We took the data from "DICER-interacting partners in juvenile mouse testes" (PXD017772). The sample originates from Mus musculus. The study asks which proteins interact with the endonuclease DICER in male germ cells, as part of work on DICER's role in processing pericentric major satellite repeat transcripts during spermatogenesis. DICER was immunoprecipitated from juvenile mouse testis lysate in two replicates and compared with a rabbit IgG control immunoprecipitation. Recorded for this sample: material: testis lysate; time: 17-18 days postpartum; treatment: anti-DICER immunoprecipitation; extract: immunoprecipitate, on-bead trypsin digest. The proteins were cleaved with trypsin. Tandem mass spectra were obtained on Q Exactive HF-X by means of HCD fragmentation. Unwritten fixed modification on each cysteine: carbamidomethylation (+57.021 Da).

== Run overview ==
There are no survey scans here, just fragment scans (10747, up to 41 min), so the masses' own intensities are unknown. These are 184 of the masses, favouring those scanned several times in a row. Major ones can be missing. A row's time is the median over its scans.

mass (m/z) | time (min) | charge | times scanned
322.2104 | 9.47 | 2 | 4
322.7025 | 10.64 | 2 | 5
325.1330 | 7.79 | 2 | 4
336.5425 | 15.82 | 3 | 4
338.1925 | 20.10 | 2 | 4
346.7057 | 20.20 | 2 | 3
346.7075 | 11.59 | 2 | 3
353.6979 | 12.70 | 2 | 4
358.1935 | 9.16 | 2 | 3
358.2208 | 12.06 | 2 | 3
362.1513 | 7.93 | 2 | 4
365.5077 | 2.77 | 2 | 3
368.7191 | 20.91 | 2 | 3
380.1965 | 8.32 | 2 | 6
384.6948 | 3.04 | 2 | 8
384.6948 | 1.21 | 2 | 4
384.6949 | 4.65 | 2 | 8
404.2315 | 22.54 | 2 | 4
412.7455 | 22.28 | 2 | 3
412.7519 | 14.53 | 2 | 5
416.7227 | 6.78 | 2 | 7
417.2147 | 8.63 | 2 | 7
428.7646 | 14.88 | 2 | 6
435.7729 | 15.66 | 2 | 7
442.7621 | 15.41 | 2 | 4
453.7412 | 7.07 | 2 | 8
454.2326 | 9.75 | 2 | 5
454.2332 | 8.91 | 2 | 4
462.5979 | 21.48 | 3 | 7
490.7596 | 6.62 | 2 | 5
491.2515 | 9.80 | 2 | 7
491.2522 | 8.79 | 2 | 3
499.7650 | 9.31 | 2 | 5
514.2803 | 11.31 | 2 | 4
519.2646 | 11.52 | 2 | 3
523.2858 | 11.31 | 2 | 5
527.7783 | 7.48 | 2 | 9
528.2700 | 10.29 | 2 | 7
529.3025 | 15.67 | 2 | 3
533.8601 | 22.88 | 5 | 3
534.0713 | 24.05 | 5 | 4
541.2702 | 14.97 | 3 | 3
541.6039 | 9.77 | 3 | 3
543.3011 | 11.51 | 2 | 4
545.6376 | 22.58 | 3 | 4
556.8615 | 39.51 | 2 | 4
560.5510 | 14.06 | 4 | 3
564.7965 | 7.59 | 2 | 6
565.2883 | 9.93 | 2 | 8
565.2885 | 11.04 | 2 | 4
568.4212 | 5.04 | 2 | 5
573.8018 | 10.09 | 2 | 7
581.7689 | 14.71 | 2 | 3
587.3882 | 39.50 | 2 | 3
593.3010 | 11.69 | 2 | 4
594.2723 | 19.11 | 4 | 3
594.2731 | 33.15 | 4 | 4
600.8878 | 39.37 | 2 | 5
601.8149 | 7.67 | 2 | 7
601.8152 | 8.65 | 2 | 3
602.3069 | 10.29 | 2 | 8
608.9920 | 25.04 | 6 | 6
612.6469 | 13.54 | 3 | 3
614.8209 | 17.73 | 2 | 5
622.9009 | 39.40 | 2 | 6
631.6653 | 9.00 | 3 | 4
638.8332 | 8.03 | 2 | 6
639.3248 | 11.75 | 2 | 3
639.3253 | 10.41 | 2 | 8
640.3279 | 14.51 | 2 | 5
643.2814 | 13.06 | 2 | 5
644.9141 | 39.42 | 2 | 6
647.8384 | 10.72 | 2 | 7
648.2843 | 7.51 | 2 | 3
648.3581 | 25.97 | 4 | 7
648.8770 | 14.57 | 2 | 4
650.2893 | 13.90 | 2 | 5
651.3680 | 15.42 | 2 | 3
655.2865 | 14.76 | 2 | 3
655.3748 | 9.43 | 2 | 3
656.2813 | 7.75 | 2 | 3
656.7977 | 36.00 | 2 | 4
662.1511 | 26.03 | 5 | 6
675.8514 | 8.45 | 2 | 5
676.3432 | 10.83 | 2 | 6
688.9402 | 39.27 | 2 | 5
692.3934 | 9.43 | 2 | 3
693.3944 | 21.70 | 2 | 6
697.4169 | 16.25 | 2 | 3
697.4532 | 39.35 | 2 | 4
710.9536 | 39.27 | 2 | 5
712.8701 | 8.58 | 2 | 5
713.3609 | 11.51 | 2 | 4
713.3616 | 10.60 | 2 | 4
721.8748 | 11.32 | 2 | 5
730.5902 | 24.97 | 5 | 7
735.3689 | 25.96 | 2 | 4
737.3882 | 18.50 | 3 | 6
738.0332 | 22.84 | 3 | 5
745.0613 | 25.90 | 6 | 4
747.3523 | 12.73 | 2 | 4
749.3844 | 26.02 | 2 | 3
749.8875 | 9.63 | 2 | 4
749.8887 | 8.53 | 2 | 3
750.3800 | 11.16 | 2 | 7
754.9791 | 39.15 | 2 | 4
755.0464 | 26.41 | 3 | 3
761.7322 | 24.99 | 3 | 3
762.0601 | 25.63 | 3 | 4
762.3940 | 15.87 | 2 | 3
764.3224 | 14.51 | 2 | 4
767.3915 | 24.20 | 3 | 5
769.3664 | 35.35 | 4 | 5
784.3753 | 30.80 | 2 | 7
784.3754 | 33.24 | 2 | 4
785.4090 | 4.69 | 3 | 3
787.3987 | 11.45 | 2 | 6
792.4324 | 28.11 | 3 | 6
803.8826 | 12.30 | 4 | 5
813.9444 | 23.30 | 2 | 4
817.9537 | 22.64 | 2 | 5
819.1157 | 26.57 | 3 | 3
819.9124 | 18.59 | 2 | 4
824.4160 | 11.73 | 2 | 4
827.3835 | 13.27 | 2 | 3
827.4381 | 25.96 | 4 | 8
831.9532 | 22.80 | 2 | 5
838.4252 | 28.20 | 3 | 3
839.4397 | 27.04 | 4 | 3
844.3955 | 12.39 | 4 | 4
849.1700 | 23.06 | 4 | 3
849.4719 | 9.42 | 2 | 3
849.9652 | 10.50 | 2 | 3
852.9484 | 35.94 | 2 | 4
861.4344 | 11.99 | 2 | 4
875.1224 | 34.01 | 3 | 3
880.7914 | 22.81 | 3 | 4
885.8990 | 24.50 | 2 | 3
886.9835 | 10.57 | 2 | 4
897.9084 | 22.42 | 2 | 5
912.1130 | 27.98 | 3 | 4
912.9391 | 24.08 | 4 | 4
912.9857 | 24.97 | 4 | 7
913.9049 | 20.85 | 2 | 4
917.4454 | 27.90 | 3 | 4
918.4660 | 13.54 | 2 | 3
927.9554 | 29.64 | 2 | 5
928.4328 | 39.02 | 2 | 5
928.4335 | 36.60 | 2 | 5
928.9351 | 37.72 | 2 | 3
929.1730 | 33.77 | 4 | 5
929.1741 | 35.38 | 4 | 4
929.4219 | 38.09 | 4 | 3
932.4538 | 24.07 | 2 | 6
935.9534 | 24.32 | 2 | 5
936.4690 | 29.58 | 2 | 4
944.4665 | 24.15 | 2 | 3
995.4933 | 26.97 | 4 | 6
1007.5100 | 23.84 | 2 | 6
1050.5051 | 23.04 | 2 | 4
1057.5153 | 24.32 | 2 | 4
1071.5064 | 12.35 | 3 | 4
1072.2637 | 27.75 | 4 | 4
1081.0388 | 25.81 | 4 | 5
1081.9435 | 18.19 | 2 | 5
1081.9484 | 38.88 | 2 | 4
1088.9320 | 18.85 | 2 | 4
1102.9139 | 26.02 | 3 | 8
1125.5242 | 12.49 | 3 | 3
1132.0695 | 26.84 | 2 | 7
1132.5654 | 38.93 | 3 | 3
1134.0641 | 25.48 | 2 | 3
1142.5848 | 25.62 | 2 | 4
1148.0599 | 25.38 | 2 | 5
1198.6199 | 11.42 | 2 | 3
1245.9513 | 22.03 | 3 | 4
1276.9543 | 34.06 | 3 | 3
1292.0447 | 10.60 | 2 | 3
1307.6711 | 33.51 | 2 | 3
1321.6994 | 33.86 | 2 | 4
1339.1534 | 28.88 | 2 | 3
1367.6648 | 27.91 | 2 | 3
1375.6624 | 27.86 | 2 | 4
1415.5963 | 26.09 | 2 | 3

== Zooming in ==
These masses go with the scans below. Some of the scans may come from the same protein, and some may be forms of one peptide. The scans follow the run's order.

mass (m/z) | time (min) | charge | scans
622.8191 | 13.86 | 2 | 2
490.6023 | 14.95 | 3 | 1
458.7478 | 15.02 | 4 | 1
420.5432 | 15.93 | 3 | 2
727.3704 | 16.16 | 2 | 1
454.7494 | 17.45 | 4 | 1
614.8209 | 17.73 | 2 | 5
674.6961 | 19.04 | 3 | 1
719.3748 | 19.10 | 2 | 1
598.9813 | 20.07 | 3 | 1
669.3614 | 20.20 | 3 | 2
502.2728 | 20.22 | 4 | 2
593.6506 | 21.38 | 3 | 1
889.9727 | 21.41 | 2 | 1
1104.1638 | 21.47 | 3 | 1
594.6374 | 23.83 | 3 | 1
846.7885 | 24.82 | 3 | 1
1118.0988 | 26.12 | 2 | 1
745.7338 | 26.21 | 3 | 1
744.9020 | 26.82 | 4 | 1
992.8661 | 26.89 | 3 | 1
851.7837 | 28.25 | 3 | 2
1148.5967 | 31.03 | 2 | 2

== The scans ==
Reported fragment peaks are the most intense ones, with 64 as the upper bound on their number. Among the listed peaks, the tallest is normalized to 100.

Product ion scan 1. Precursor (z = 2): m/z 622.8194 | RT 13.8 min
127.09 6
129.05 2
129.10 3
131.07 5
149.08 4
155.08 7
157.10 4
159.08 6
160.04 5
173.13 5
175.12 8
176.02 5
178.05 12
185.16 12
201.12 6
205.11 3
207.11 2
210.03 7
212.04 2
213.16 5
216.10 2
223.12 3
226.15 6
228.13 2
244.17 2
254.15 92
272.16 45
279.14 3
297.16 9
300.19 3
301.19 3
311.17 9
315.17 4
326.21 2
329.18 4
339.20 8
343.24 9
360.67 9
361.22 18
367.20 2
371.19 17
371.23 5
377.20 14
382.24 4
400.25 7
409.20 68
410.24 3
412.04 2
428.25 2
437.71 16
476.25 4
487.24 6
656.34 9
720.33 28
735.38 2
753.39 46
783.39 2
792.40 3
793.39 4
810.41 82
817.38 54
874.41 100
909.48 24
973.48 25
Assignments: 874.41 [y8], 254.15 [b3-18], 810.41 [y8-64], 409.20 [y7^2], 817.38 [y7], 753.39 [y7-64], 272.16 [b3], 720.33 [y6], 973.48 [y9], 909.48 [y9-64], 361.22 [y3], 437.71 [y8^2], 377.20 [y7-64^2], 185.16 [internal IV-28], 656.34 [y6-64], 360.67 [y6^2], 343.24 [a4], 175.12 [y1], 155.08 [internal GP], 400.25 [a5], 127.09 [internal GP-28], 487.24 [y9^2], 201.12 [internal SI], 159.08 [b2], 173.13 [internal SI-28], 213.16 [internal IV], 371.23 [b4], 157.10 [internal VG], 476.25 [y4], 410.24 [b5-18], 300.19 [internal SIV], 129.10 [internal VG-28], 244.17 [a3], 428.25 [b5]
ID: ASIVGPPM[Oxidation]DSVR (high)

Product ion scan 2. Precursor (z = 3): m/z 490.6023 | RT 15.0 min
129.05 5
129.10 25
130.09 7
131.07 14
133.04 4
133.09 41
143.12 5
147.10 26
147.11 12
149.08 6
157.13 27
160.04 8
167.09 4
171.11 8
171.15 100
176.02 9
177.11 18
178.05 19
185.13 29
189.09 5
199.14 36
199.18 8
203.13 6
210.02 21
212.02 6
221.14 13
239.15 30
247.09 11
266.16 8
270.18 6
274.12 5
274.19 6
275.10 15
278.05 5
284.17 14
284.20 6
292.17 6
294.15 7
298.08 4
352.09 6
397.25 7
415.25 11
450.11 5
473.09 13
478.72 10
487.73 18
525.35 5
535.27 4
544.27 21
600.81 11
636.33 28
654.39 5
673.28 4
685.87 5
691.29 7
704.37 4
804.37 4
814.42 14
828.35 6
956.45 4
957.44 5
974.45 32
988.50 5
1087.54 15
Assignments: 171.15 [a2], 199.14 [b2], 974.45 [y7], 185.13 [internal AL], 636.33 [y10^2], 157.13 [internal AL-28], 129.10 [y1-18], 544.27 [y8^2], 487.73 [y7^2], 1087.54 [y8], 814.42 [y6], 284.17 [y2], 147.11 [y1], 600.81 [y9^2], 478.72 [y7-18^2], 171.11 [internal VA], 266.16 [y2-18], 397.25 [y3], 130.09 [y1-17], 270.18 [b3], 284.20 [internal VAL], 143.12 [internal VA-28], 450.11 [internal CCE], 525.35 [y4], 685.87 [y11^2], 274.12 [internal IC], 654.39 [y5], 956.45 [y7-18], 535.27 [y8-18^2], 133.04 [C(cam) immonium]
ID: VVALICCEKLHK (high)

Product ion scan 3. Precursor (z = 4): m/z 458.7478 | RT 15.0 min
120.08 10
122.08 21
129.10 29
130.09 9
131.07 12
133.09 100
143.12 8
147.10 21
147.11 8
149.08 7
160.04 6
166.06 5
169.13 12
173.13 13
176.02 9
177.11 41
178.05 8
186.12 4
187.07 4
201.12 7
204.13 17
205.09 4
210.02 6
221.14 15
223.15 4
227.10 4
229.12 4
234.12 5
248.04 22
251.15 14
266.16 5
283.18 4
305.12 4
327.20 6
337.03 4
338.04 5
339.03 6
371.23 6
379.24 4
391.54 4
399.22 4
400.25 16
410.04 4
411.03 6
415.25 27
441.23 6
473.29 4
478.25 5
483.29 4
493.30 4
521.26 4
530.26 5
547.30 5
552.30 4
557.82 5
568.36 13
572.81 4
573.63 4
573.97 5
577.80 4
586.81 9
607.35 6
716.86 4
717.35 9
Assignments: 129.10 [y1-18], 204.13 [y2], 400.25 [y4], 251.15 [b2], 586.81 [b10^2], 130.09 [y1-17], 147.11 [y1], 478.25 [b12^3], 530.26 [y5-17], 573.97 [y15^3 iso1], 483.29 [y5-64], 573.63 [y15^3], 577.80 [y10^2], 716.86 [b12^2], 223.15 [a2], 186.12 [y2-18], 379.24 [b3], 399.22 [y7^2], 521.26 [y9^2], 391.54 [b10^3]
ID: LHKIGELDEHLM[Oxidation]PVGK (high)

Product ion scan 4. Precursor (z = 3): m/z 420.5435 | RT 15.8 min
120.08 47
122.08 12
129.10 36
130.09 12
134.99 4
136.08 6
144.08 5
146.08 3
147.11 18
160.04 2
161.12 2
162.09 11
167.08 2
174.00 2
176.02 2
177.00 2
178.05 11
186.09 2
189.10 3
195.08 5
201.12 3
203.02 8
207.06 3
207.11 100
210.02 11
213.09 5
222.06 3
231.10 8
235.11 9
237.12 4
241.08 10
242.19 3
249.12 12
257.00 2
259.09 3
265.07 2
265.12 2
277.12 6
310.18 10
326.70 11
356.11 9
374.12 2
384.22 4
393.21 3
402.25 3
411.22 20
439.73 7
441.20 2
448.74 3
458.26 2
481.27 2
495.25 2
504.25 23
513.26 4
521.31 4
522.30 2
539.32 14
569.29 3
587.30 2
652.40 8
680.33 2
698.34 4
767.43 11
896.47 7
Assignments: 207.11 [a2], 120.08 [F immonium], 129.10 [y1-18], 504.25 [y8-18^2], 411.22 [y3], 147.11 [y1], 539.32 [y4], 249.12 [internal FE-28], 130.09 [y1-17], 767.43 [y6], 326.70 [y5^2], 310.18 [y2], 241.08 [internal EE-18], 356.11 [internal EED-18], 235.11 [b2], 231.10 [internal EE-28], 652.40 [y5], 896.47 [y7], 439.73 [y7-18^2], 136.08 [Y immonium], 277.12 [internal FE], 237.12 [internal TY-28], 513.26 [y8^2], 521.31 [y4-18], 384.22 [y6^2], 259.09 [internal EE], 393.21 [y3-18], 242.19 [internal LK], 448.74 [y7^2], 374.12 [internal EED], 265.12 [internal TY]
ID: SFEEDLKTYK (high)

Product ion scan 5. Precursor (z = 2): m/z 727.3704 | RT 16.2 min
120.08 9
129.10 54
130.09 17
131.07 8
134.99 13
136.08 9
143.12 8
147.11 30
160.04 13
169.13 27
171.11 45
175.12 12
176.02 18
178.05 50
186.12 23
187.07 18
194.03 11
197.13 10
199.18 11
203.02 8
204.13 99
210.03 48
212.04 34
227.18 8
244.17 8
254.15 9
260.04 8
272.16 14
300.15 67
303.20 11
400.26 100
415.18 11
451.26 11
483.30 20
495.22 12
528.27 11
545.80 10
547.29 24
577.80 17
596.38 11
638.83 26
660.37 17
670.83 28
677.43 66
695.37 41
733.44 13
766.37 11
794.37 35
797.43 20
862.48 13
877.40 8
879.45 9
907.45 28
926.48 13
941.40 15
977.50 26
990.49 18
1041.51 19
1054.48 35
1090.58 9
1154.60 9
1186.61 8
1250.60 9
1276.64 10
Relative to scan 3, this peptide measures about 378.24 Da lighter. The peaks in common include that scan's y1, y2, y4 and y10^2.
Assignments: 400.26 [y4], 204.13 [y2], 300.15 [b3], 129.10 [y1-18], 171.11 [b2], 695.37 [p-64^2], 794.37 [b7], 1054.48 [b9], 147.11 [y1], 670.83 [y12^2], 907.45 [b8], 169.13 [internal PV-28], 638.83 [y12-64^2], 977.50 [y9-64], 547.29 [y5], 186.12 [y2-18], 483.30 [y5-64], 797.43 [y7], 1041.51 [y9], 187.07 [internal GE], 990.49 [b9-64], 130.09 [y1-17], 577.80 [y10^2], 660.37 [y6], 862.48 [y8-64], 926.48 [y8], 733.44 [y7-64], 495.22 [internal LDEH], 303.20 [y3], 766.37 [a7], 596.38 [y6-64], 415.18 [internal GELD], 528.27 [b5], 197.13 [internal PV], 1276.64 [y12-64], 545.80 [y10-64^2], 1154.60 [y10], 1090.58 [y10-64], 1250.60 [b11], 879.45 [a8], 254.15 [internal PVG], 1186.61 [b11-64], 143.12 [a2]
ID: IGELDEHLM[Oxidation]PVGK (high)

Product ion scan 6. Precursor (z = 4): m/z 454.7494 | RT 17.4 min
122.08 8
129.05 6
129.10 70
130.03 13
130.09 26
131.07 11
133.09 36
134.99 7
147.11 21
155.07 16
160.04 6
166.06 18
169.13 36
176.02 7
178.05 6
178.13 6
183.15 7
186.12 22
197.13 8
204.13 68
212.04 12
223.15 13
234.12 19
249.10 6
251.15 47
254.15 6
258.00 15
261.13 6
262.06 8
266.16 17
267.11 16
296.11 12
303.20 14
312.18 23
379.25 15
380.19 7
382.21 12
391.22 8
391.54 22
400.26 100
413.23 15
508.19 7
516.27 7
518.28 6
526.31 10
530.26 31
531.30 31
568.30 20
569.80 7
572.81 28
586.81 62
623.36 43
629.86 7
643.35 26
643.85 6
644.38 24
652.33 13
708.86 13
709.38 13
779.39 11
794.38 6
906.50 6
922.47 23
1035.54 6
Relative to scan 3, the neutral mass is about 15.99 Da lighter. Shared peaks include scan 3's b2, b3, b10^2, b10^3, y1, y2 and y4. Moved by the same mass, divided by the ion's charge: scan 3's b12^2 to 708.86, y7^2 to 391.22, y10^2 to 569.80, y15^3 to 568.30.
Assignments: 400.26 [y4], 129.10 [y1-18], 204.13 [y2], 586.81 [b10^2], 251.15 [b2], 169.13 [internal PV-28], 531.30 [y5], 130.09 [y1-17], 643.35 [b11^2], 644.38 [y6], 391.54 [b10^3], 186.12 [y2-18], 147.11 [y1], 568.30 [y15^3], 266.16 [internal HK], 267.11 [internal EH], 379.25 [b3], 303.20 [y3], 708.86 [b12^2], 223.15 [a2], 197.13 [internal PV], 391.22 [y7^2], 380.19 [internal EHL], 569.80 [y10^2], 906.50 [b8], 518.28 [b9^2], 249.10 [internal EH-18], 254.15 [internal PVG], 1035.54 [b9]
ID: LHKIGELDEHLMPVGK (high)

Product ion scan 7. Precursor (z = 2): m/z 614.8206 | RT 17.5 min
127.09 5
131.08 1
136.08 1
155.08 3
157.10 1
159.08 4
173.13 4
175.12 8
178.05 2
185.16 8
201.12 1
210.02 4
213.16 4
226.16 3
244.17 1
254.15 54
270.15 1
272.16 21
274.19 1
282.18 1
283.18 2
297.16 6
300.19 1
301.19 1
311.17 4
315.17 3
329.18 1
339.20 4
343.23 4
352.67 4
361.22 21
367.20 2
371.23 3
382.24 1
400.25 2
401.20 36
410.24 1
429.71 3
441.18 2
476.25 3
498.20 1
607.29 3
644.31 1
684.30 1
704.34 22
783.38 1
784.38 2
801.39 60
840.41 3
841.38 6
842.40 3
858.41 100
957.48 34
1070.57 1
Relative to scan 1, this peptide measures about 16.00 Da lighter. The peaks in common include scan 1's b2, b3, b4, y1, y3 and y4. Moved by the same mass, divided by the ion's charge: that scan's y6 to 704.34, y6^2 to 352.67, y7 to 801.39, y7^2 to 401.20, y8 to 858.41.
Assignments: 858.41 [y8], 801.39 [y7], 254.15 [b3-18], 401.20 [y7^2], 957.48 [y9], 704.34 [y6], 272.16 [b3], 361.22 [y3], 185.16 [internal IV-28], 175.12 [y1], 841.38 [y8-17], 127.09 [internal GP-28], 343.23 [a4], 159.08 [b2], 352.67 [y6^2], 213.16 [internal IV], 173.13 [internal SI-28], 155.08 [internal GP], 371.23 [b4], 476.25 [y4], 607.29 [y5], 429.71 [y8^2], 840.41 [y8-18], 441.18 [internal PPMD], 1070.57 [y10], 244.17 [a3], 201.12 [internal SI], 282.18 [internal SIV-18], 783.38 [y7-18], 410.24 [b5-18], 300.19 [internal SIV], 274.19 [y2], 157.10 [internal VG], 131.08 [a2]
ID: ASIVGPPMDSVR (high)

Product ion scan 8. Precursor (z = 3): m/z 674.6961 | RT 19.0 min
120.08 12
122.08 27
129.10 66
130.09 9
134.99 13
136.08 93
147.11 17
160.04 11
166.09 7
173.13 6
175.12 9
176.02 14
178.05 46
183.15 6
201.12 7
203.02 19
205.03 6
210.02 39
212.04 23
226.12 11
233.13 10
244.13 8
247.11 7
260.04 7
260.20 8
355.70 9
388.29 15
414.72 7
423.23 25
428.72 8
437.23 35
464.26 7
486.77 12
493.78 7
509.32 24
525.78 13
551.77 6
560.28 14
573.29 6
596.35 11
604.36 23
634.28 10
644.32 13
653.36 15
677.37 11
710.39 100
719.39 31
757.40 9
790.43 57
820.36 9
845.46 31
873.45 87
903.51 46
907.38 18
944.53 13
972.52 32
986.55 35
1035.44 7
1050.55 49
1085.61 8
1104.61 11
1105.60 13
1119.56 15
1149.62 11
Assignments: 710.39 [b7], 136.08 [Y immonium], 873.45 [b8], 129.10 [y1-18], 790.43 [y7], 1050.55 [y9], 903.51 [y8], 437.23 [b8^2], 986.55 [y9-64], 972.52 [b9], 845.46 [a8], 719.39 [y6], 509.32 [b5], 604.36 [y5], 147.11 [y1], 388.29 [y3], 653.36 [p-64^3], 1119.56 [b10], 560.28 [b10^2], 525.78 [y9^2], 944.53 [a9], 486.77 [b9^2], 596.35 [b6], 1149.62 [y10], 355.70 [b7^2], 130.09 [y1-17], 1085.61 [y10-64], 260.20 [y2], 428.72 [b8-17^2], 244.13 [internal DK], 493.78 [y9-64^2], 247.11 [internal VM[Oxidation]], 201.12 [internal IS], 551.77 [b10-17^2], 173.13 [internal IS-28]
ID: ARAPISNYVM[Oxidation]LADTDKIK (high)

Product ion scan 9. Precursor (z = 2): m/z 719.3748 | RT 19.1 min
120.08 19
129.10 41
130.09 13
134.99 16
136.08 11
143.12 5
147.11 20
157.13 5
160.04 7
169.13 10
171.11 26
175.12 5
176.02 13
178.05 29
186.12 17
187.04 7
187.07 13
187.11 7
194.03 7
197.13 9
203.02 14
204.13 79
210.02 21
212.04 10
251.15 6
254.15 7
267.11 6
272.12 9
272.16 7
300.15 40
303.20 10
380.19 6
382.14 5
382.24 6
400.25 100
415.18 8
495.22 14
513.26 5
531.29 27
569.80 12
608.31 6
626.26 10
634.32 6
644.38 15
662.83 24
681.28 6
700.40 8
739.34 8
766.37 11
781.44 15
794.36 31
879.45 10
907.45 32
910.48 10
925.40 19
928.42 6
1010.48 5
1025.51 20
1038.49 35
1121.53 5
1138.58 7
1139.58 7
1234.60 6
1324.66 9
Relative to scan 5, this peptide measures about 15.99 Da lighter. Shared peaks include scan 5's b2, b3, b7, b8, y1, y2, y3 and y4. Moved by the same mass: scan 5's b9 to 1038.49, b11 to 1234.60, y5 to 531.29, y6 to 644.38, y7 to 781.44.
Assignments: 400.25 [y4], 204.13 [y2], 129.10 [y1-18], 300.15 [b3], 1038.49 [b9], 907.45 [b8], 794.36 [b7], 531.29 [y5], 171.11 [b2], 662.83 [y12^2], 1025.51 [y9], 147.11 [y1], 186.12 [y2-18], 781.44 [y7], 644.38 [y6], 495.22 [internal LDEH], 130.09 [y1-17], 187.07 [internal GE], 569.80 [y10^2], 766.37 [a7], 879.45 [a8], 303.20 [y3], 169.13 [internal PV-28], 910.48 [y8], 1324.66 [y12], 197.13 [internal PV], 415.18 [internal GELD], 272.16 [a3], 1139.58 [y10 iso1], 187.11 [y2-17], 254.15 [internal PVG], 1138.58 [y10], 1234.60 [b11], 380.19 [internal EHL], 382.24 [y4-18], 634.32 [y11^2], 251.15 [internal HL], 267.11 [internal EH], 513.26 [y9^2], 143.12 [a2]
ID: IGELDEHLMPVGK (high)

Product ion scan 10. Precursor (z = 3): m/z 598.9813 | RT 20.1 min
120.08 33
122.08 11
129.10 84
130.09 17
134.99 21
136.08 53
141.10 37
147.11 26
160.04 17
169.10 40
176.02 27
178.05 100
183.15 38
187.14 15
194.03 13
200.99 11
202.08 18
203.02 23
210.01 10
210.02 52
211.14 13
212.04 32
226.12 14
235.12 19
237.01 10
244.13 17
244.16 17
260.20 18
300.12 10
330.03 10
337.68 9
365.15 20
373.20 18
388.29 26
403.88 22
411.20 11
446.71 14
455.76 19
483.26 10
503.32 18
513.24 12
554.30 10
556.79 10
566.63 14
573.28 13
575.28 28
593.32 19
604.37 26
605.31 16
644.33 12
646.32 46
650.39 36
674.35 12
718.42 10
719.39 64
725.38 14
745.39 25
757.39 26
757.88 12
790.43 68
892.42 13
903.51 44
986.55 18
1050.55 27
Compared with scan 8, this peptide measures about 227.14 Da lighter. Recurring here: that scan's y1, y2, y3, y5, y6, y7, y8 and y9. Shifted by that mass: scan 8's b7 to 483.26 (b5 here), b8 to 646.32 (b6 here), b9 to 745.39 (b7 here), b10 to 892.42 (b8 here).
Assignments: 129.10 [y1-18], 790.43 [y7], 719.39 [y6], 136.08 [Y immonium], 646.32 [b6], 903.51 [y8], 169.10 [b2], 141.10 [a2], 575.28 [internal PISNY], 1050.55 [y9], 147.11 [y1], 604.37 [y5], 388.29 [y3], 745.39 [b7], 365.15 [internal SNY], 260.20 [y2], 503.32 [y4], 986.55 [y9-64], 130.09 [y1-17], 892.42 [b8], 483.26 [b5]
ID: APISNYVM[Oxidation]LADTDKIK (high)

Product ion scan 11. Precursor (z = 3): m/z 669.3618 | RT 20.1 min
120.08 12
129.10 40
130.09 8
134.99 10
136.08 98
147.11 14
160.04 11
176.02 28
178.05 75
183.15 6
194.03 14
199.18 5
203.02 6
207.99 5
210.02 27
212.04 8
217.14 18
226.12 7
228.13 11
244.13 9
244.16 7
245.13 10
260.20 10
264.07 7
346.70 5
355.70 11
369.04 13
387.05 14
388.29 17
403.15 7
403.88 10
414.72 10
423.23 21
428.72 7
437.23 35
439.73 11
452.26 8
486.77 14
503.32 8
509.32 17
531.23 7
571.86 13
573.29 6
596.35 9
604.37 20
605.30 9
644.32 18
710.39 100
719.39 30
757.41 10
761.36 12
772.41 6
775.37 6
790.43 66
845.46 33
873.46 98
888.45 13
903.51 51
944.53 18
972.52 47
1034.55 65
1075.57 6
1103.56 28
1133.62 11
Against scan 8, this peptide measures about 16.00 Da lighter. Shared peaks include scan 8's b9^2, y1, y2, y3, y5, y6, y7 and y8. Moved by the same mass: that scan's b10 to 1103.56, y9 to 1034.55, y10 to 1133.62.
Assignments: 710.39 [b7], 873.46 [b8], 136.08 [Y immonium], 790.43 [y7], 1034.55 [y9], 903.51 [y8], 972.52 [b9], 129.10 [y1-18], 437.23 [b8^2], 845.46 [a8], 719.39 [y6], 1103.56 [b10], 604.37 [y5], 944.53 [a9], 217.14 [internal ML-28], 388.29 [y3], 509.32 [b5], 486.77 [b9^2], 147.11 [y1], 1133.62 [y10], 355.70 [b7^2], 245.13 [internal ML], 260.20 [y2], 244.13 [internal DK], 596.35 [b6], 130.09 [y1-17], 503.32 [y4], 452.26 [y8^2], 403.15 [internal ADTD], 1075.57 [a10], 772.41 [y7-18], 346.70 [b7-18^2]
ID: ARAPISNYVMLADTDKIK (high)

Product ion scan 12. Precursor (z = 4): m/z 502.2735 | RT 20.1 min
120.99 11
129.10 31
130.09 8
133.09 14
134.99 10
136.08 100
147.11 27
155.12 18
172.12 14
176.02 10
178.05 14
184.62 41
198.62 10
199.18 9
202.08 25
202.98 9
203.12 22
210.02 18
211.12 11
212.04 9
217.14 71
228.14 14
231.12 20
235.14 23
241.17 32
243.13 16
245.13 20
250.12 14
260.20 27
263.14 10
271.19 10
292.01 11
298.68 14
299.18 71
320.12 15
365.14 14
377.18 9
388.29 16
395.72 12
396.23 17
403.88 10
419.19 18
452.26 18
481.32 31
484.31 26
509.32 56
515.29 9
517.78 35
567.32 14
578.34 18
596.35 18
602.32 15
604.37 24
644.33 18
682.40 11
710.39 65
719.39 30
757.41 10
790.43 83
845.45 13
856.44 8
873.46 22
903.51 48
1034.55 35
The same neutral mass as scan 11, in a different charge state and at about the same time. Shared peaks include that scan's y2, y3, y5, y6, y7, y8, y8^2 and y9.
Assignments: 136.08 [Y immonium], 790.43 [y7], 217.14 [internal ML-28], 299.18 [b3], 710.39 [b7], 509.32 [b5], 903.51 [y8], 517.78 [y9^2], 1034.55 [y9], 481.32 [a5], 129.10 [y1-18], 719.39 [y6], 147.11 [y1], 260.20 [y2], 202.08 [internal SN], 604.37 [y5], 235.14 [internal YV-28], 873.46 [b8], 203.12 [internal VM-28], 231.12 [internal VM], 245.13 [internal ML], 596.35 [b6], 452.26 [y8^2], 578.34 [b6-18], 396.23 [b4], 388.29 [y3], 365.14 [internal SNY], 298.68 [b6^2], 228.14 [b2], 567.32 [y10^2], 845.45 [y15-18^2], 395.72 [y7^2], 682.40 [a7], 211.12 [b2-17], 198.62 [b4^2], 263.14 [internal YV], 271.19 [a3], 377.18 [internal NYV], 856.44 [b8-17], 130.09 [y1-17]
ID: ARAPISNYVMLADTDKIK (high)

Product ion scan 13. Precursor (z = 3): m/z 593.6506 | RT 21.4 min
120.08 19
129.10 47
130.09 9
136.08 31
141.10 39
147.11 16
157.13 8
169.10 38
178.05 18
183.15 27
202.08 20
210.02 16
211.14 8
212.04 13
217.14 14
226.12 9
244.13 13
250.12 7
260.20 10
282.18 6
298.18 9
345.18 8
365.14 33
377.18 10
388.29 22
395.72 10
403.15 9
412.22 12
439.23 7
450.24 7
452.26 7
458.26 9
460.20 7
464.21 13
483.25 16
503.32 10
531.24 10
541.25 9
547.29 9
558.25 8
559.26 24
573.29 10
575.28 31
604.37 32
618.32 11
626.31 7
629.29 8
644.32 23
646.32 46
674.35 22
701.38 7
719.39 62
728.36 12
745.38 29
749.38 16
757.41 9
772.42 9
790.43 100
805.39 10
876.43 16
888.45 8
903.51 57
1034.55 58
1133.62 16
Compared with scan 10, the neutral mass is about 15.99 Da lighter. The peaks in common include that scan's y1, y2, y3, y4, y5, y6, y7 and y8. Moved by the same mass: that scan's b8 to 876.43, y9 to 1034.55.
Assignments: 790.43 [y7], 719.39 [y6], 1034.55 [y9], 903.51 [y8], 129.10 [y1-18], 646.32 [b6], 141.10 [a2], 169.10 [b2], 365.14 [internal SNY], 604.37 [y5], 136.08 [Y immonium], 575.28 [internal PISNY], 745.38 [b7], 183.15 [internal PI-28], 674.35 [internal PISNYV], 388.29 [y3], 202.08 [internal SN], 147.11 [y1], 483.25 [b5], 1133.62 [y10], 749.38 [y13^2], 876.43 [b8], 464.21 [internal SNYV], 244.13 [internal DK], 412.22 [internal PISN], 728.36 [b7-17], 618.32 [a6], 377.18 [internal NYV], 503.32 [y4], 395.72 [y7^2], 260.20 [y2], 130.09 [y1-17], 298.18 [internal PIS], 403.15 [internal ADTD], 772.42 [y7-18], 458.26 [internal TDKI], 629.29 [b6-17], 211.14 [internal PI], 345.18 [internal TDK], 701.38 [y6-18], 452.26 [y8^2], 460.20 [internal DTDK], 282.18 [b3]
ID: APISNYVMLADTDKIK (high)

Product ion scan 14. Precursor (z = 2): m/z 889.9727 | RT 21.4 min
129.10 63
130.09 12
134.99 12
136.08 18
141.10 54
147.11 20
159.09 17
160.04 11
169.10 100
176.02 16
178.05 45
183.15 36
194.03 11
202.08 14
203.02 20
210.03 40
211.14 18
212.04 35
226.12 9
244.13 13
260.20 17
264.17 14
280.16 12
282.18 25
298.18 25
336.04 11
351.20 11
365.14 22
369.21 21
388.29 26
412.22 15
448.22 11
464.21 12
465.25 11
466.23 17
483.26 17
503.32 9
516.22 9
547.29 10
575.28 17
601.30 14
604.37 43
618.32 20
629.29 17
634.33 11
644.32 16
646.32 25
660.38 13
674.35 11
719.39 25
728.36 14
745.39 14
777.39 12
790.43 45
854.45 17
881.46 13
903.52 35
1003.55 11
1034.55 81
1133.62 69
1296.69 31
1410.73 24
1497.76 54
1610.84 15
Same neutral mass as scan 13, at another charge and at about the same time. The peaks in common include scan 13's y3, y4, y5, y6, y7, y8, y9 and y10.
Assignments: 169.10 [b2], 1034.55 [y9], 1133.62 [y10], 129.10 [y1-18], 1497.76 [y13], 141.10 [a2], 790.43 [y7], 604.37 [y5], 183.15 [internal PI-28], 903.52 [y8], 1296.69 [y11], 388.29 [y3], 646.32 [b6], 719.39 [y6], 298.18 [internal PIS], 282.18 [b3], 1410.73 [y12], 365.14 [internal SNY], 369.21 [b4], 618.32 [a6], 147.11 [y1], 136.08 [Y immonium], 211.14 [internal PI], 854.45 [y15^2], 466.23 [b5-17], 629.29 [b6-17], 575.28 [internal PISNY], 483.26 [b5], 260.20 [y2], 1610.84 [y14], 412.22 [internal PISN], 202.08 [internal SN], 728.36 [b7-17], 264.17 [b3-18], 745.39 [b7], 881.46 [p-17^2], 244.13 [internal DK], 464.21 [internal SNYV], 280.16 [internal PIS-18], 130.09 [y1-17], 465.25 [b5-18], 674.35 [internal PISNYV], 351.20 [b4-18], 503.32 [y4]
ID: APISNYVMLADTDKIK (high)

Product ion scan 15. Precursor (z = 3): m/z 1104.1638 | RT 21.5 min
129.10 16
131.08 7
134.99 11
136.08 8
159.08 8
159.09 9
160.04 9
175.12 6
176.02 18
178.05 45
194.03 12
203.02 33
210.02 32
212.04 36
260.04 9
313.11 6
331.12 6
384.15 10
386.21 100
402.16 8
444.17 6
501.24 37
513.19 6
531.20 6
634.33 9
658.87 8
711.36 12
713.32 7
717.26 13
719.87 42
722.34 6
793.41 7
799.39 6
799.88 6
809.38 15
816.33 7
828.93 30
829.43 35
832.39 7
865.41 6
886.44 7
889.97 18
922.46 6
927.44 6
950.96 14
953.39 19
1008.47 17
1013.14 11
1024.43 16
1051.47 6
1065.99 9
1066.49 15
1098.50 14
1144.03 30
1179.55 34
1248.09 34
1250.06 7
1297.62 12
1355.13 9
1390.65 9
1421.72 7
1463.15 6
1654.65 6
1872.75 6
Assignments: 386.21 [y4], 719.87 [y13^2], 501.24 [y5], 829.43 [y15^2 iso1], 1179.55 [y22^2], 1248.09 [y23^2], 828.93 [y15^2], 1144.03 [y21^2], 953.39 [b10], 1008.47 [y18^2], 1024.43 [b11], 1066.49 [y19^2 iso1], 950.96 [y17^2], 1098.50 [p-17^3], 717.26 [b8], 1297.62 [y24^2], 711.36 [y13-17^2], 384.15 [b5-18], 1355.13 [y25^2], 1390.65 [y26^2], 1065.99 [y19^2], 136.08 [Y immonium], 159.08 [b2], 402.16 [b5], 816.33 [b9], 793.41 [y14^2], 131.08 [a2], 886.44 [y16^2], 713.32 [y7], 1421.72 [y13-17], 1051.47 [y30^3], 531.20 [b6], 513.19 [b6-18], 1463.15 [b28^2], 1872.75 [b19], 1654.65 [b17], 175.12 [y1], 331.12 [b4], 313.11 [b4-18]
ID: SADGAEADVHAGVDDEDAFPPYVLRPDDGGPR (high)

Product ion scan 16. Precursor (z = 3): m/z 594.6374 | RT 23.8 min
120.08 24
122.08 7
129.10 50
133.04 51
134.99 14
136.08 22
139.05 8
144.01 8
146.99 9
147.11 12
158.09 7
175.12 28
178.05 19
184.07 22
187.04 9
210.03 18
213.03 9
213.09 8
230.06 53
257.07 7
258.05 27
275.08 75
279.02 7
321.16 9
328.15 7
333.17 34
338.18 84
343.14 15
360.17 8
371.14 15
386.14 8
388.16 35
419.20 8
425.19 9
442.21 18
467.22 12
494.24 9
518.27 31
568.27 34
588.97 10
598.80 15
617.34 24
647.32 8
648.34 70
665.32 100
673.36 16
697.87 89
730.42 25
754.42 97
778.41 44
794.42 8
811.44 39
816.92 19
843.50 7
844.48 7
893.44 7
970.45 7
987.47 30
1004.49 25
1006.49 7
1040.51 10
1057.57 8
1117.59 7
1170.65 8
Assignments: 665.32 [y5], 754.42 [y12^2], 697.87 [y11^2], 338.18 [y2], 275.08 [b2], 648.34 [y10^2], 133.04 [a1], 778.41 [y6], 811.44 [y13^2], 388.16 [b3], 568.27 [y4], 333.17 [y5^2], 518.27 [internal VRFD], 987.47 [b8-17], 175.12 [y1], 258.05 [b2-17], 1004.49 [b8], 120.08 [F immonium], 136.08 [Y immonium], 371.14 [b3-17], 598.80 [y9^2], 467.22 [y3], 1040.51 [y8], 588.97 [p-17^3], 321.16 [y2-17], 494.24 [b8-17^2], 647.32 [y5-18], 360.17 [a3], 419.20 [internal RFD], 893.44 [y7], 328.15 [internal PTE], 1117.59 [b9], 257.07 [b2-18], 158.09 [y1-17]
ID: CNLVVRFDLPTEYR (high)

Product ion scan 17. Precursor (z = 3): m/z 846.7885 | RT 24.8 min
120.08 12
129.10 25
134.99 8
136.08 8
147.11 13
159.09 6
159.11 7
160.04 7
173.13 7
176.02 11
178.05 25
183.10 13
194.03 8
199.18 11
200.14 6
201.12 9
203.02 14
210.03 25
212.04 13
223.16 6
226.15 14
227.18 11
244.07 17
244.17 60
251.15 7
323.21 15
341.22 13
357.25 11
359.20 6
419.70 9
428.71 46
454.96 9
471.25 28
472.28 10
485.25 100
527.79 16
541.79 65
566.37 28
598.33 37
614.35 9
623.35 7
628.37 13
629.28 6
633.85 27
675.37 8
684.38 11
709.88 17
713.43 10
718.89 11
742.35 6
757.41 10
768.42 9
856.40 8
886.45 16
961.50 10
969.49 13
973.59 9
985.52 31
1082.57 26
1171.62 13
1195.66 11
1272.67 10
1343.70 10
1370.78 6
Assignments: 485.25 [b8^2], 541.79 [b9^2], 244.17 [y2], 428.71 [b7^2], 598.33 [b10^2], 985.52 [y9], 633.85 [b11^2], 1082.57 [b9], 129.10 [y1-18], 886.45 [y8], 226.15 [y2-18], 341.22 [internal NLL], 147.11 [y1], 1171.62 [y11], 628.37 [y6], 969.49 [b8], 120.08 [F immonium], 718.89 [b13-18^2], 357.25 [y3], 1195.66 [b10], 227.18 [internal LL], 199.18 [internal LL-28], 684.38 [b12^2], 1343.70 [y13], 472.28 [y4], 757.41 [y7], 1272.67 [y12], 768.42 [b14-18^2], 419.70 [b7-18^2], 856.40 [b7], 675.37 [b12-18^2]
ID: FRAHETNLLIATSVVEEGVDIPK (high)

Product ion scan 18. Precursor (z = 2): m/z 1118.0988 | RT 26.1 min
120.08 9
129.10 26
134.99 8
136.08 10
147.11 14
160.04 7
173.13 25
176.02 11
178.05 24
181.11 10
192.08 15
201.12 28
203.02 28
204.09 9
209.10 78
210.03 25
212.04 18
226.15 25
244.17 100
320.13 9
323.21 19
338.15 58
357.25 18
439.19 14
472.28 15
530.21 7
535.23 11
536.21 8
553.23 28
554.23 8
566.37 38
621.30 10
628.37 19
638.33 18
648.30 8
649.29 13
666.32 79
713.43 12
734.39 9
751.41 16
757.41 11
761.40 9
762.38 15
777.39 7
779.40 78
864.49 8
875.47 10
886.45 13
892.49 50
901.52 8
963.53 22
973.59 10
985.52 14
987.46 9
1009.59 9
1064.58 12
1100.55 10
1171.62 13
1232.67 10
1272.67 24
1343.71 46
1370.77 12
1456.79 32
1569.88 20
Against scan 17, the neutral mass is about 303.16 Da lighter. Recurring here: scan 17's y4, y6, y7, y8, y9, y11, y12 and y13. Moved by the same mass: that scan's b7 to 553.23 (b5 here), b8 to 666.32 (b6 here), b9 to 779.40 (b7 here), b10 to 892.49 (b8 here).
Assignments: 244.17 [y2], 666.32 [b6], 209.10 [b2], 779.40 [b7], 338.15 [b3], 892.49 [b8], 1343.71 [y13], 1456.79 [y14], 553.23 [b5], 129.10 [y1-18], 226.15 [y2-18], 1272.67 [y12], 963.53 [b9], 1569.88 [y15], 628.37 [y6], 357.25 [y3], 638.33 [a6], 751.41 [a7], 762.38 [b7-17], 472.28 [y4], 147.11 [y1], 985.52 [y9], 439.19 [b4], 649.29 [b6-17], 886.45 [y8], 1171.62 [y11], 1064.58 [b10], 757.41 [y7], 535.23 [b5-18], 181.11 [a2], 1232.67 [b12-18], 761.40 [b7-18], 320.13 [b3-18], 864.49 [a8], 536.21 [b5-17]
ID: AHETNLLIATSVVEEGVDIPK (high)

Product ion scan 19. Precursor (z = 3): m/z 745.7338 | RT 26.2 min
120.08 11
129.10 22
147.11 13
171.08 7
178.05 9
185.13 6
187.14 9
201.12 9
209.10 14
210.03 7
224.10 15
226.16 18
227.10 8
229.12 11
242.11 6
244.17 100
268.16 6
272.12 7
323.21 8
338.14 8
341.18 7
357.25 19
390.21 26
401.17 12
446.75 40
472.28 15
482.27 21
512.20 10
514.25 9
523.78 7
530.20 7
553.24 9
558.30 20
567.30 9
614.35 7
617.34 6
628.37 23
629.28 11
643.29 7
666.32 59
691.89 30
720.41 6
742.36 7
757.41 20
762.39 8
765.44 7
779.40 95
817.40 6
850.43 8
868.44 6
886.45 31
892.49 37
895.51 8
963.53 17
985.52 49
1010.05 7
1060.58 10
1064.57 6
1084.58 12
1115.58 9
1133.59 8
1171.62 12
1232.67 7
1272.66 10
The same neutral mass as scan 18, in a different charge state and at about the same time. Recurring here: that scan's y3, y4, y6, y7, y8, y9, y11 and y12.
Assignments: 244.17 [y2], 779.40 [b7], 666.32 [b6], 985.52 [y9], 446.75 [b8^2], 892.49 [b8], 886.45 [y8], 390.21 [b7^2], 628.37 [y6], 129.10 [y1-18], 482.27 [b9^2], 757.41 [y7], 357.25 [y3], 226.16 [y2-18], 963.53 [b9], 472.28 [y4], 209.10 [b2], 147.11 [y1], 401.17 [internal EGVD], 1084.58 [y10], 1171.62 [y11], 229.12 [internal VE], 1272.66 [y12], 553.24 [b5], 201.12 [internal VE-28], 567.30 [b11-18^2], 338.14 [b3], 762.39 [b7-17], 1133.59 [b11-18], 272.12 [internal GVD], 1232.67 [b12-18], 523.78 [b10-18^2], 185.13 [internal IA], 868.44 [y8-18], 1064.57 [b10]
ID: AHETNLLIATSVVEEGVDIPK (high)

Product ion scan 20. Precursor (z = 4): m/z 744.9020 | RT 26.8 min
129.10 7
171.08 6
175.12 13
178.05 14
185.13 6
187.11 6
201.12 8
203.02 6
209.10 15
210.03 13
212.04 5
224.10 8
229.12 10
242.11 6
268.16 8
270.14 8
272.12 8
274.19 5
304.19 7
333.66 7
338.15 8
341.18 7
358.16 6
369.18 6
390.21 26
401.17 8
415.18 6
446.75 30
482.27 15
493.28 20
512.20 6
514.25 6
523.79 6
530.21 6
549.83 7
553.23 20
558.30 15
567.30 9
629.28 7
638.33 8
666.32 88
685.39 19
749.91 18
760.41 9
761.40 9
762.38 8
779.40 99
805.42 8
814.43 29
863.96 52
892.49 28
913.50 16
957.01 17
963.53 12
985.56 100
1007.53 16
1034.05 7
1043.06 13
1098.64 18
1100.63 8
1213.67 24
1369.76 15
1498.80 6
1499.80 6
Relative to scan 18, this peptide measures about 741.40 Da heavier. Recurring here: that scan's b2, b3, b5, b6, b7, b8 and b9. Moved by the same mass: that scan's y2 to 985.56 (y8 here), y3 to 1098.64 (y9 here), y4 to 1213.67 (y10 here), y6 to 1369.76 (y12 here), y7 to 1498.80 (y13 here).
Assignments: 985.56 [y8], 779.40 [b7], 666.32 [b6], 863.96 [y15^2], 446.75 [b8^2], 814.43 [y14^2], 892.49 [b8], 390.21 [b7^2], 1213.67 [y10], 493.28 [y8^2], 553.23 [b5], 685.39 [y12^2], 1098.64 [y9], 749.91 [y13^2], 957.01 [y17^2], 913.50 [y16^2], 1007.53 [y18^2], 482.27 [b9^2], 209.10 [b2], 1369.76 [y12], 1043.06 [y19^2], 175.12 [y1], 963.53 [b9], 229.12 [internal VE], 760.41 [y6], 567.30 [b11-18^2], 201.12 [internal VE-28], 401.17 [internal EGVD], 762.38 [b7-17], 272.12 [internal GVD], 638.33 [a6], 338.15 [b3], 805.42 [y14-18^2], 333.66 [b6^2], 549.83 [y9^2], 1034.05 [y19-18^2], 187.11 [internal SV], 358.16 [internal VEE], 1499.80 [y13 iso1], 1498.80 [y13], 523.79 [b10-18^2], 185.13 [internal IA], 274.19 [y2]
ID: AHETNLLIATSVVEEGVDIPKCNLVVR (high)

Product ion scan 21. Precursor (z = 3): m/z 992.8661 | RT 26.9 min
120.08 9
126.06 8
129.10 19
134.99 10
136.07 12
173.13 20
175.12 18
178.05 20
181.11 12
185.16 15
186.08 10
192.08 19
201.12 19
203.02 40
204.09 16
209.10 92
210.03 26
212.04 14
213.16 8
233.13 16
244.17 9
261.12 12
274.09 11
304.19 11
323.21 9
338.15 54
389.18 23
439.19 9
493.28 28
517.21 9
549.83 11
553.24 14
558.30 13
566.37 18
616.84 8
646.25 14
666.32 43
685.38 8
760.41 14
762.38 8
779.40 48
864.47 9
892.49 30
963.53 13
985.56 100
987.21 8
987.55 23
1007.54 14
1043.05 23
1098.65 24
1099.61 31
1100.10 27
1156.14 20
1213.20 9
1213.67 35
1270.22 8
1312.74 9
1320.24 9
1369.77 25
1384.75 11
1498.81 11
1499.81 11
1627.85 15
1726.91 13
The same neutral mass as scan 20, in a different charge state and at about the same time. Recurring here: that scan's y9, y9^2, y10, y12, y12^2, y13, y18^2 and y19^2.
Assignments: 985.56 [y8], 209.10 [b2], 338.15 [b3], 779.40 [b7], 666.32 [b6], 1213.67 [y10], 892.49 [b8], 493.28 [y8^2], 1100.10 [b21-18^2], 1369.77 [y12], 1098.65 [y9], 1043.05 [y19^2], 1156.14 [y21^2], 175.12 [y1], 1627.85 [y14], 185.16 [internal LV-28], 1007.54 [y18^2], 760.41 [y6], 553.24 [b5], 1726.91 [y15], 963.53 [b9], 181.11 [a2], 1384.75 [y25^2], 1499.81 [y13 iso1], 549.83 [y9^2], 1498.81 [y13], 439.19 [b4], 1320.24 [y24^2], 1312.74 [y11], 616.84 [b12-18^2], 685.38 [y12^2], 762.38 [b7-17], 213.16 [internal LV]
ID: AHETNLLIATSVVEEGVDIPKCNLVVR (high)

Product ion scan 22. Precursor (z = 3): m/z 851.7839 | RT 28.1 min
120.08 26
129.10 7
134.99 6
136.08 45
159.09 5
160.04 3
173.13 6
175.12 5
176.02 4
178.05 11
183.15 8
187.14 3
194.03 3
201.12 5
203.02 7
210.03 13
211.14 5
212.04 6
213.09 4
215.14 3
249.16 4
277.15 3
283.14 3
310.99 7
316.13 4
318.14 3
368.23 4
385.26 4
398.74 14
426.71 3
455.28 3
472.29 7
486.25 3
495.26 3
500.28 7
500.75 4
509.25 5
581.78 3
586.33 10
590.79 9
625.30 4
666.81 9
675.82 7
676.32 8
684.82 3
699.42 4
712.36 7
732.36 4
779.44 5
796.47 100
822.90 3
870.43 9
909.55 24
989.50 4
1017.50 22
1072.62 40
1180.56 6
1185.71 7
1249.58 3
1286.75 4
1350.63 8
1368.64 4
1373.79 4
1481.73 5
Assignments: 796.47 [y7], 136.08 [Y immonium], 1072.62 [y9], 120.08 [F immonium], 909.55 [y8], 1017.50 [b9], 398.74 [y7^2], 586.33 [y5], 870.43 [b8], 590.79 [b10^2], 183.15 [internal LP-28], 1350.63 [b12-18], 676.32 [b12-18^2 iso1], 712.36 [b6], 675.82 [b12-18^2], 472.29 [y4], 1185.71 [y10], 500.28 [b4], 1180.56 [b10], 779.44 [y7-17], 1481.73 [b13], 509.25 [b9^2], 211.14 [internal LP], 175.12 [y1], 699.42 [y6], 1368.64 [b12], 368.23 [y3-17], 249.16 [internal LY-28], 385.26 [y3], 732.36 [b13-18^2], 213.09 [internal PD], 625.30 [b11-18^2], 989.50 [a9], 1286.75 [y11], 1373.79 [y12], 277.15 [internal LY], 426.71 [b8-18^2], 215.14 [internal TL], 684.82 [b12^2], 581.78 [b10-18^2], 455.28 [y8^2], 822.90 [b14^2], 1249.58 [b11-18], 187.14 [internal TL-28]
ID: TRELPDGTFYSTLYLPINSPLR (high)

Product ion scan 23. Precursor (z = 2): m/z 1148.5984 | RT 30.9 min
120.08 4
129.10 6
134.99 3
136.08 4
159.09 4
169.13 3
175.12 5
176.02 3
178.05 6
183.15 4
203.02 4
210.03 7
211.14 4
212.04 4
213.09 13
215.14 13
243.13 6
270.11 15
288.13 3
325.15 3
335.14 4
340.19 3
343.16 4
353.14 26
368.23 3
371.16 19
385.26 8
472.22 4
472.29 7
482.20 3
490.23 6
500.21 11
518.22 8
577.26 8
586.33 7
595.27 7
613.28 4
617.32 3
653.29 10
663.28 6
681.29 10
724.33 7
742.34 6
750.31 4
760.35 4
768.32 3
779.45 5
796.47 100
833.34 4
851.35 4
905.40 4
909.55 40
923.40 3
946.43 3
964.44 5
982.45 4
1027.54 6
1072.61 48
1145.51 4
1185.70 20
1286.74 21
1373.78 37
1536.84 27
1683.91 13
Relative to scan 22, this peptide measures about 257.15 Da lighter. The peaks in common include that scan's y4, y5, y7, y8, y9, y10, y11 and y12. Moved by the same mass: scan 22's b4 to 243.13 (b2 here), b8 to 613.28 (b6 here), b9 to 760.35 (b7 here).
Assignments: 796.47 [y7], 1072.61 [y9], 909.55 [y8], 1373.78 [y12], 1536.84 [y13], 1286.74 [y11], 1185.70 [y10], 371.16 [internal PDGT], 270.11 [internal PDG], 213.09 [internal PD], 1683.91 [y14], 215.14 [a2], 681.29 [internal PDGTFY], 385.26 [y3], 518.22 [internal PDGTF], 586.33 [y5], 472.29 [y4], 595.27 [b6-18], 1027.54 [y18^2], 742.34 [b7-18], 243.13 [b2], 175.12 [y1], 120.08 [F immonium], 136.08 [Y immonium], 183.15 [internal LP-28], 905.40 [b8-18], 613.28 [b6], 211.14 [internal LP], 760.35 [b7], 340.19 [b3], 368.23 [y3-17]
ID: ELPDGTFYSTLYLPINSPLR (high)

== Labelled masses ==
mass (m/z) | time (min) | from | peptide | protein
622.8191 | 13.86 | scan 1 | ASIVGPPM[Oxidation]DSVR | Dicer1
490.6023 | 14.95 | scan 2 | VVALICCEKLHK | Dicer1
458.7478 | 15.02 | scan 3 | LHKIGELDEHLM[Oxidation]PVGK | Dicer1
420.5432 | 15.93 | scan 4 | SFEEDLKTYK | Dicer1
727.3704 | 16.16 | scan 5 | IGELDEHLM[Oxidation]PVGK | Dicer1
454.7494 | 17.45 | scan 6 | LHKIGELDEHLMPVGK | Dicer1
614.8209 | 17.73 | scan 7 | ASIVGPPMDSVR | Dicer1
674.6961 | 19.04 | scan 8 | ARAPISNYVM[Oxidation]LADTDKIK | Dicer1
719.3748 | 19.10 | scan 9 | IGELDEHLMPVGK | Dicer1
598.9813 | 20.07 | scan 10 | APISNYVM[Oxidation]LADTDKIK | Dicer1
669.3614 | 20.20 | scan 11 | ARAPISNYVMLADTDKIK | Dicer1
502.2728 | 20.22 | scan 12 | ARAPISNYVMLADTDKIK | Dicer1
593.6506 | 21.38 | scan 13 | APISNYVMLADTDKIK | Dicer1
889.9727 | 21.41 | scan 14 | APISNYVMLADTDKIK | Dicer1
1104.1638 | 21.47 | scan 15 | SADGAEADVHAGVDDEDAFPPYVLRPDDGGPR | Dicer1
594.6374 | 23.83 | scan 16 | CNLVVRFDLPTEYR | Dicer1
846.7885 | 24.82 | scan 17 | FRAHETNLLIATSVVEEGVDIPK | Dicer1
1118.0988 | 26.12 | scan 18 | AHETNLLIATSVVEEGVDIPK | Dicer1
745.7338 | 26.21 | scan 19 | AHETNLLIATSVVEEGVDIPK | Dicer1
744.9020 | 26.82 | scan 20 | AHETNLLIATSVVEEGVDIPKCNLVVR | Dicer1
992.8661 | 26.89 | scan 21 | AHETNLLIATSVVEEGVDIPKCNLVVR | Dicer1
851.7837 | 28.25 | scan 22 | TRELPDGTFYSTLYLPINSPLR | Dicer1
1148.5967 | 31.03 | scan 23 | ELPDGTFYSTLYLPINSPLR | Dicer1

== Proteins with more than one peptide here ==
- Scans 1, 2, 3, 4, 5, 6, 7, 8, 9, 10, 11, 12, 13, 14, 15, 16, 17, 18, 19, 20, 21, 22 and 23: 14 peptides of Endoribonuclease Dicer (Dicer1, Q8R418). These scans cover residues 508-544, 553-580, 593-624, 655-688 and 693-717 of its 1916 residues.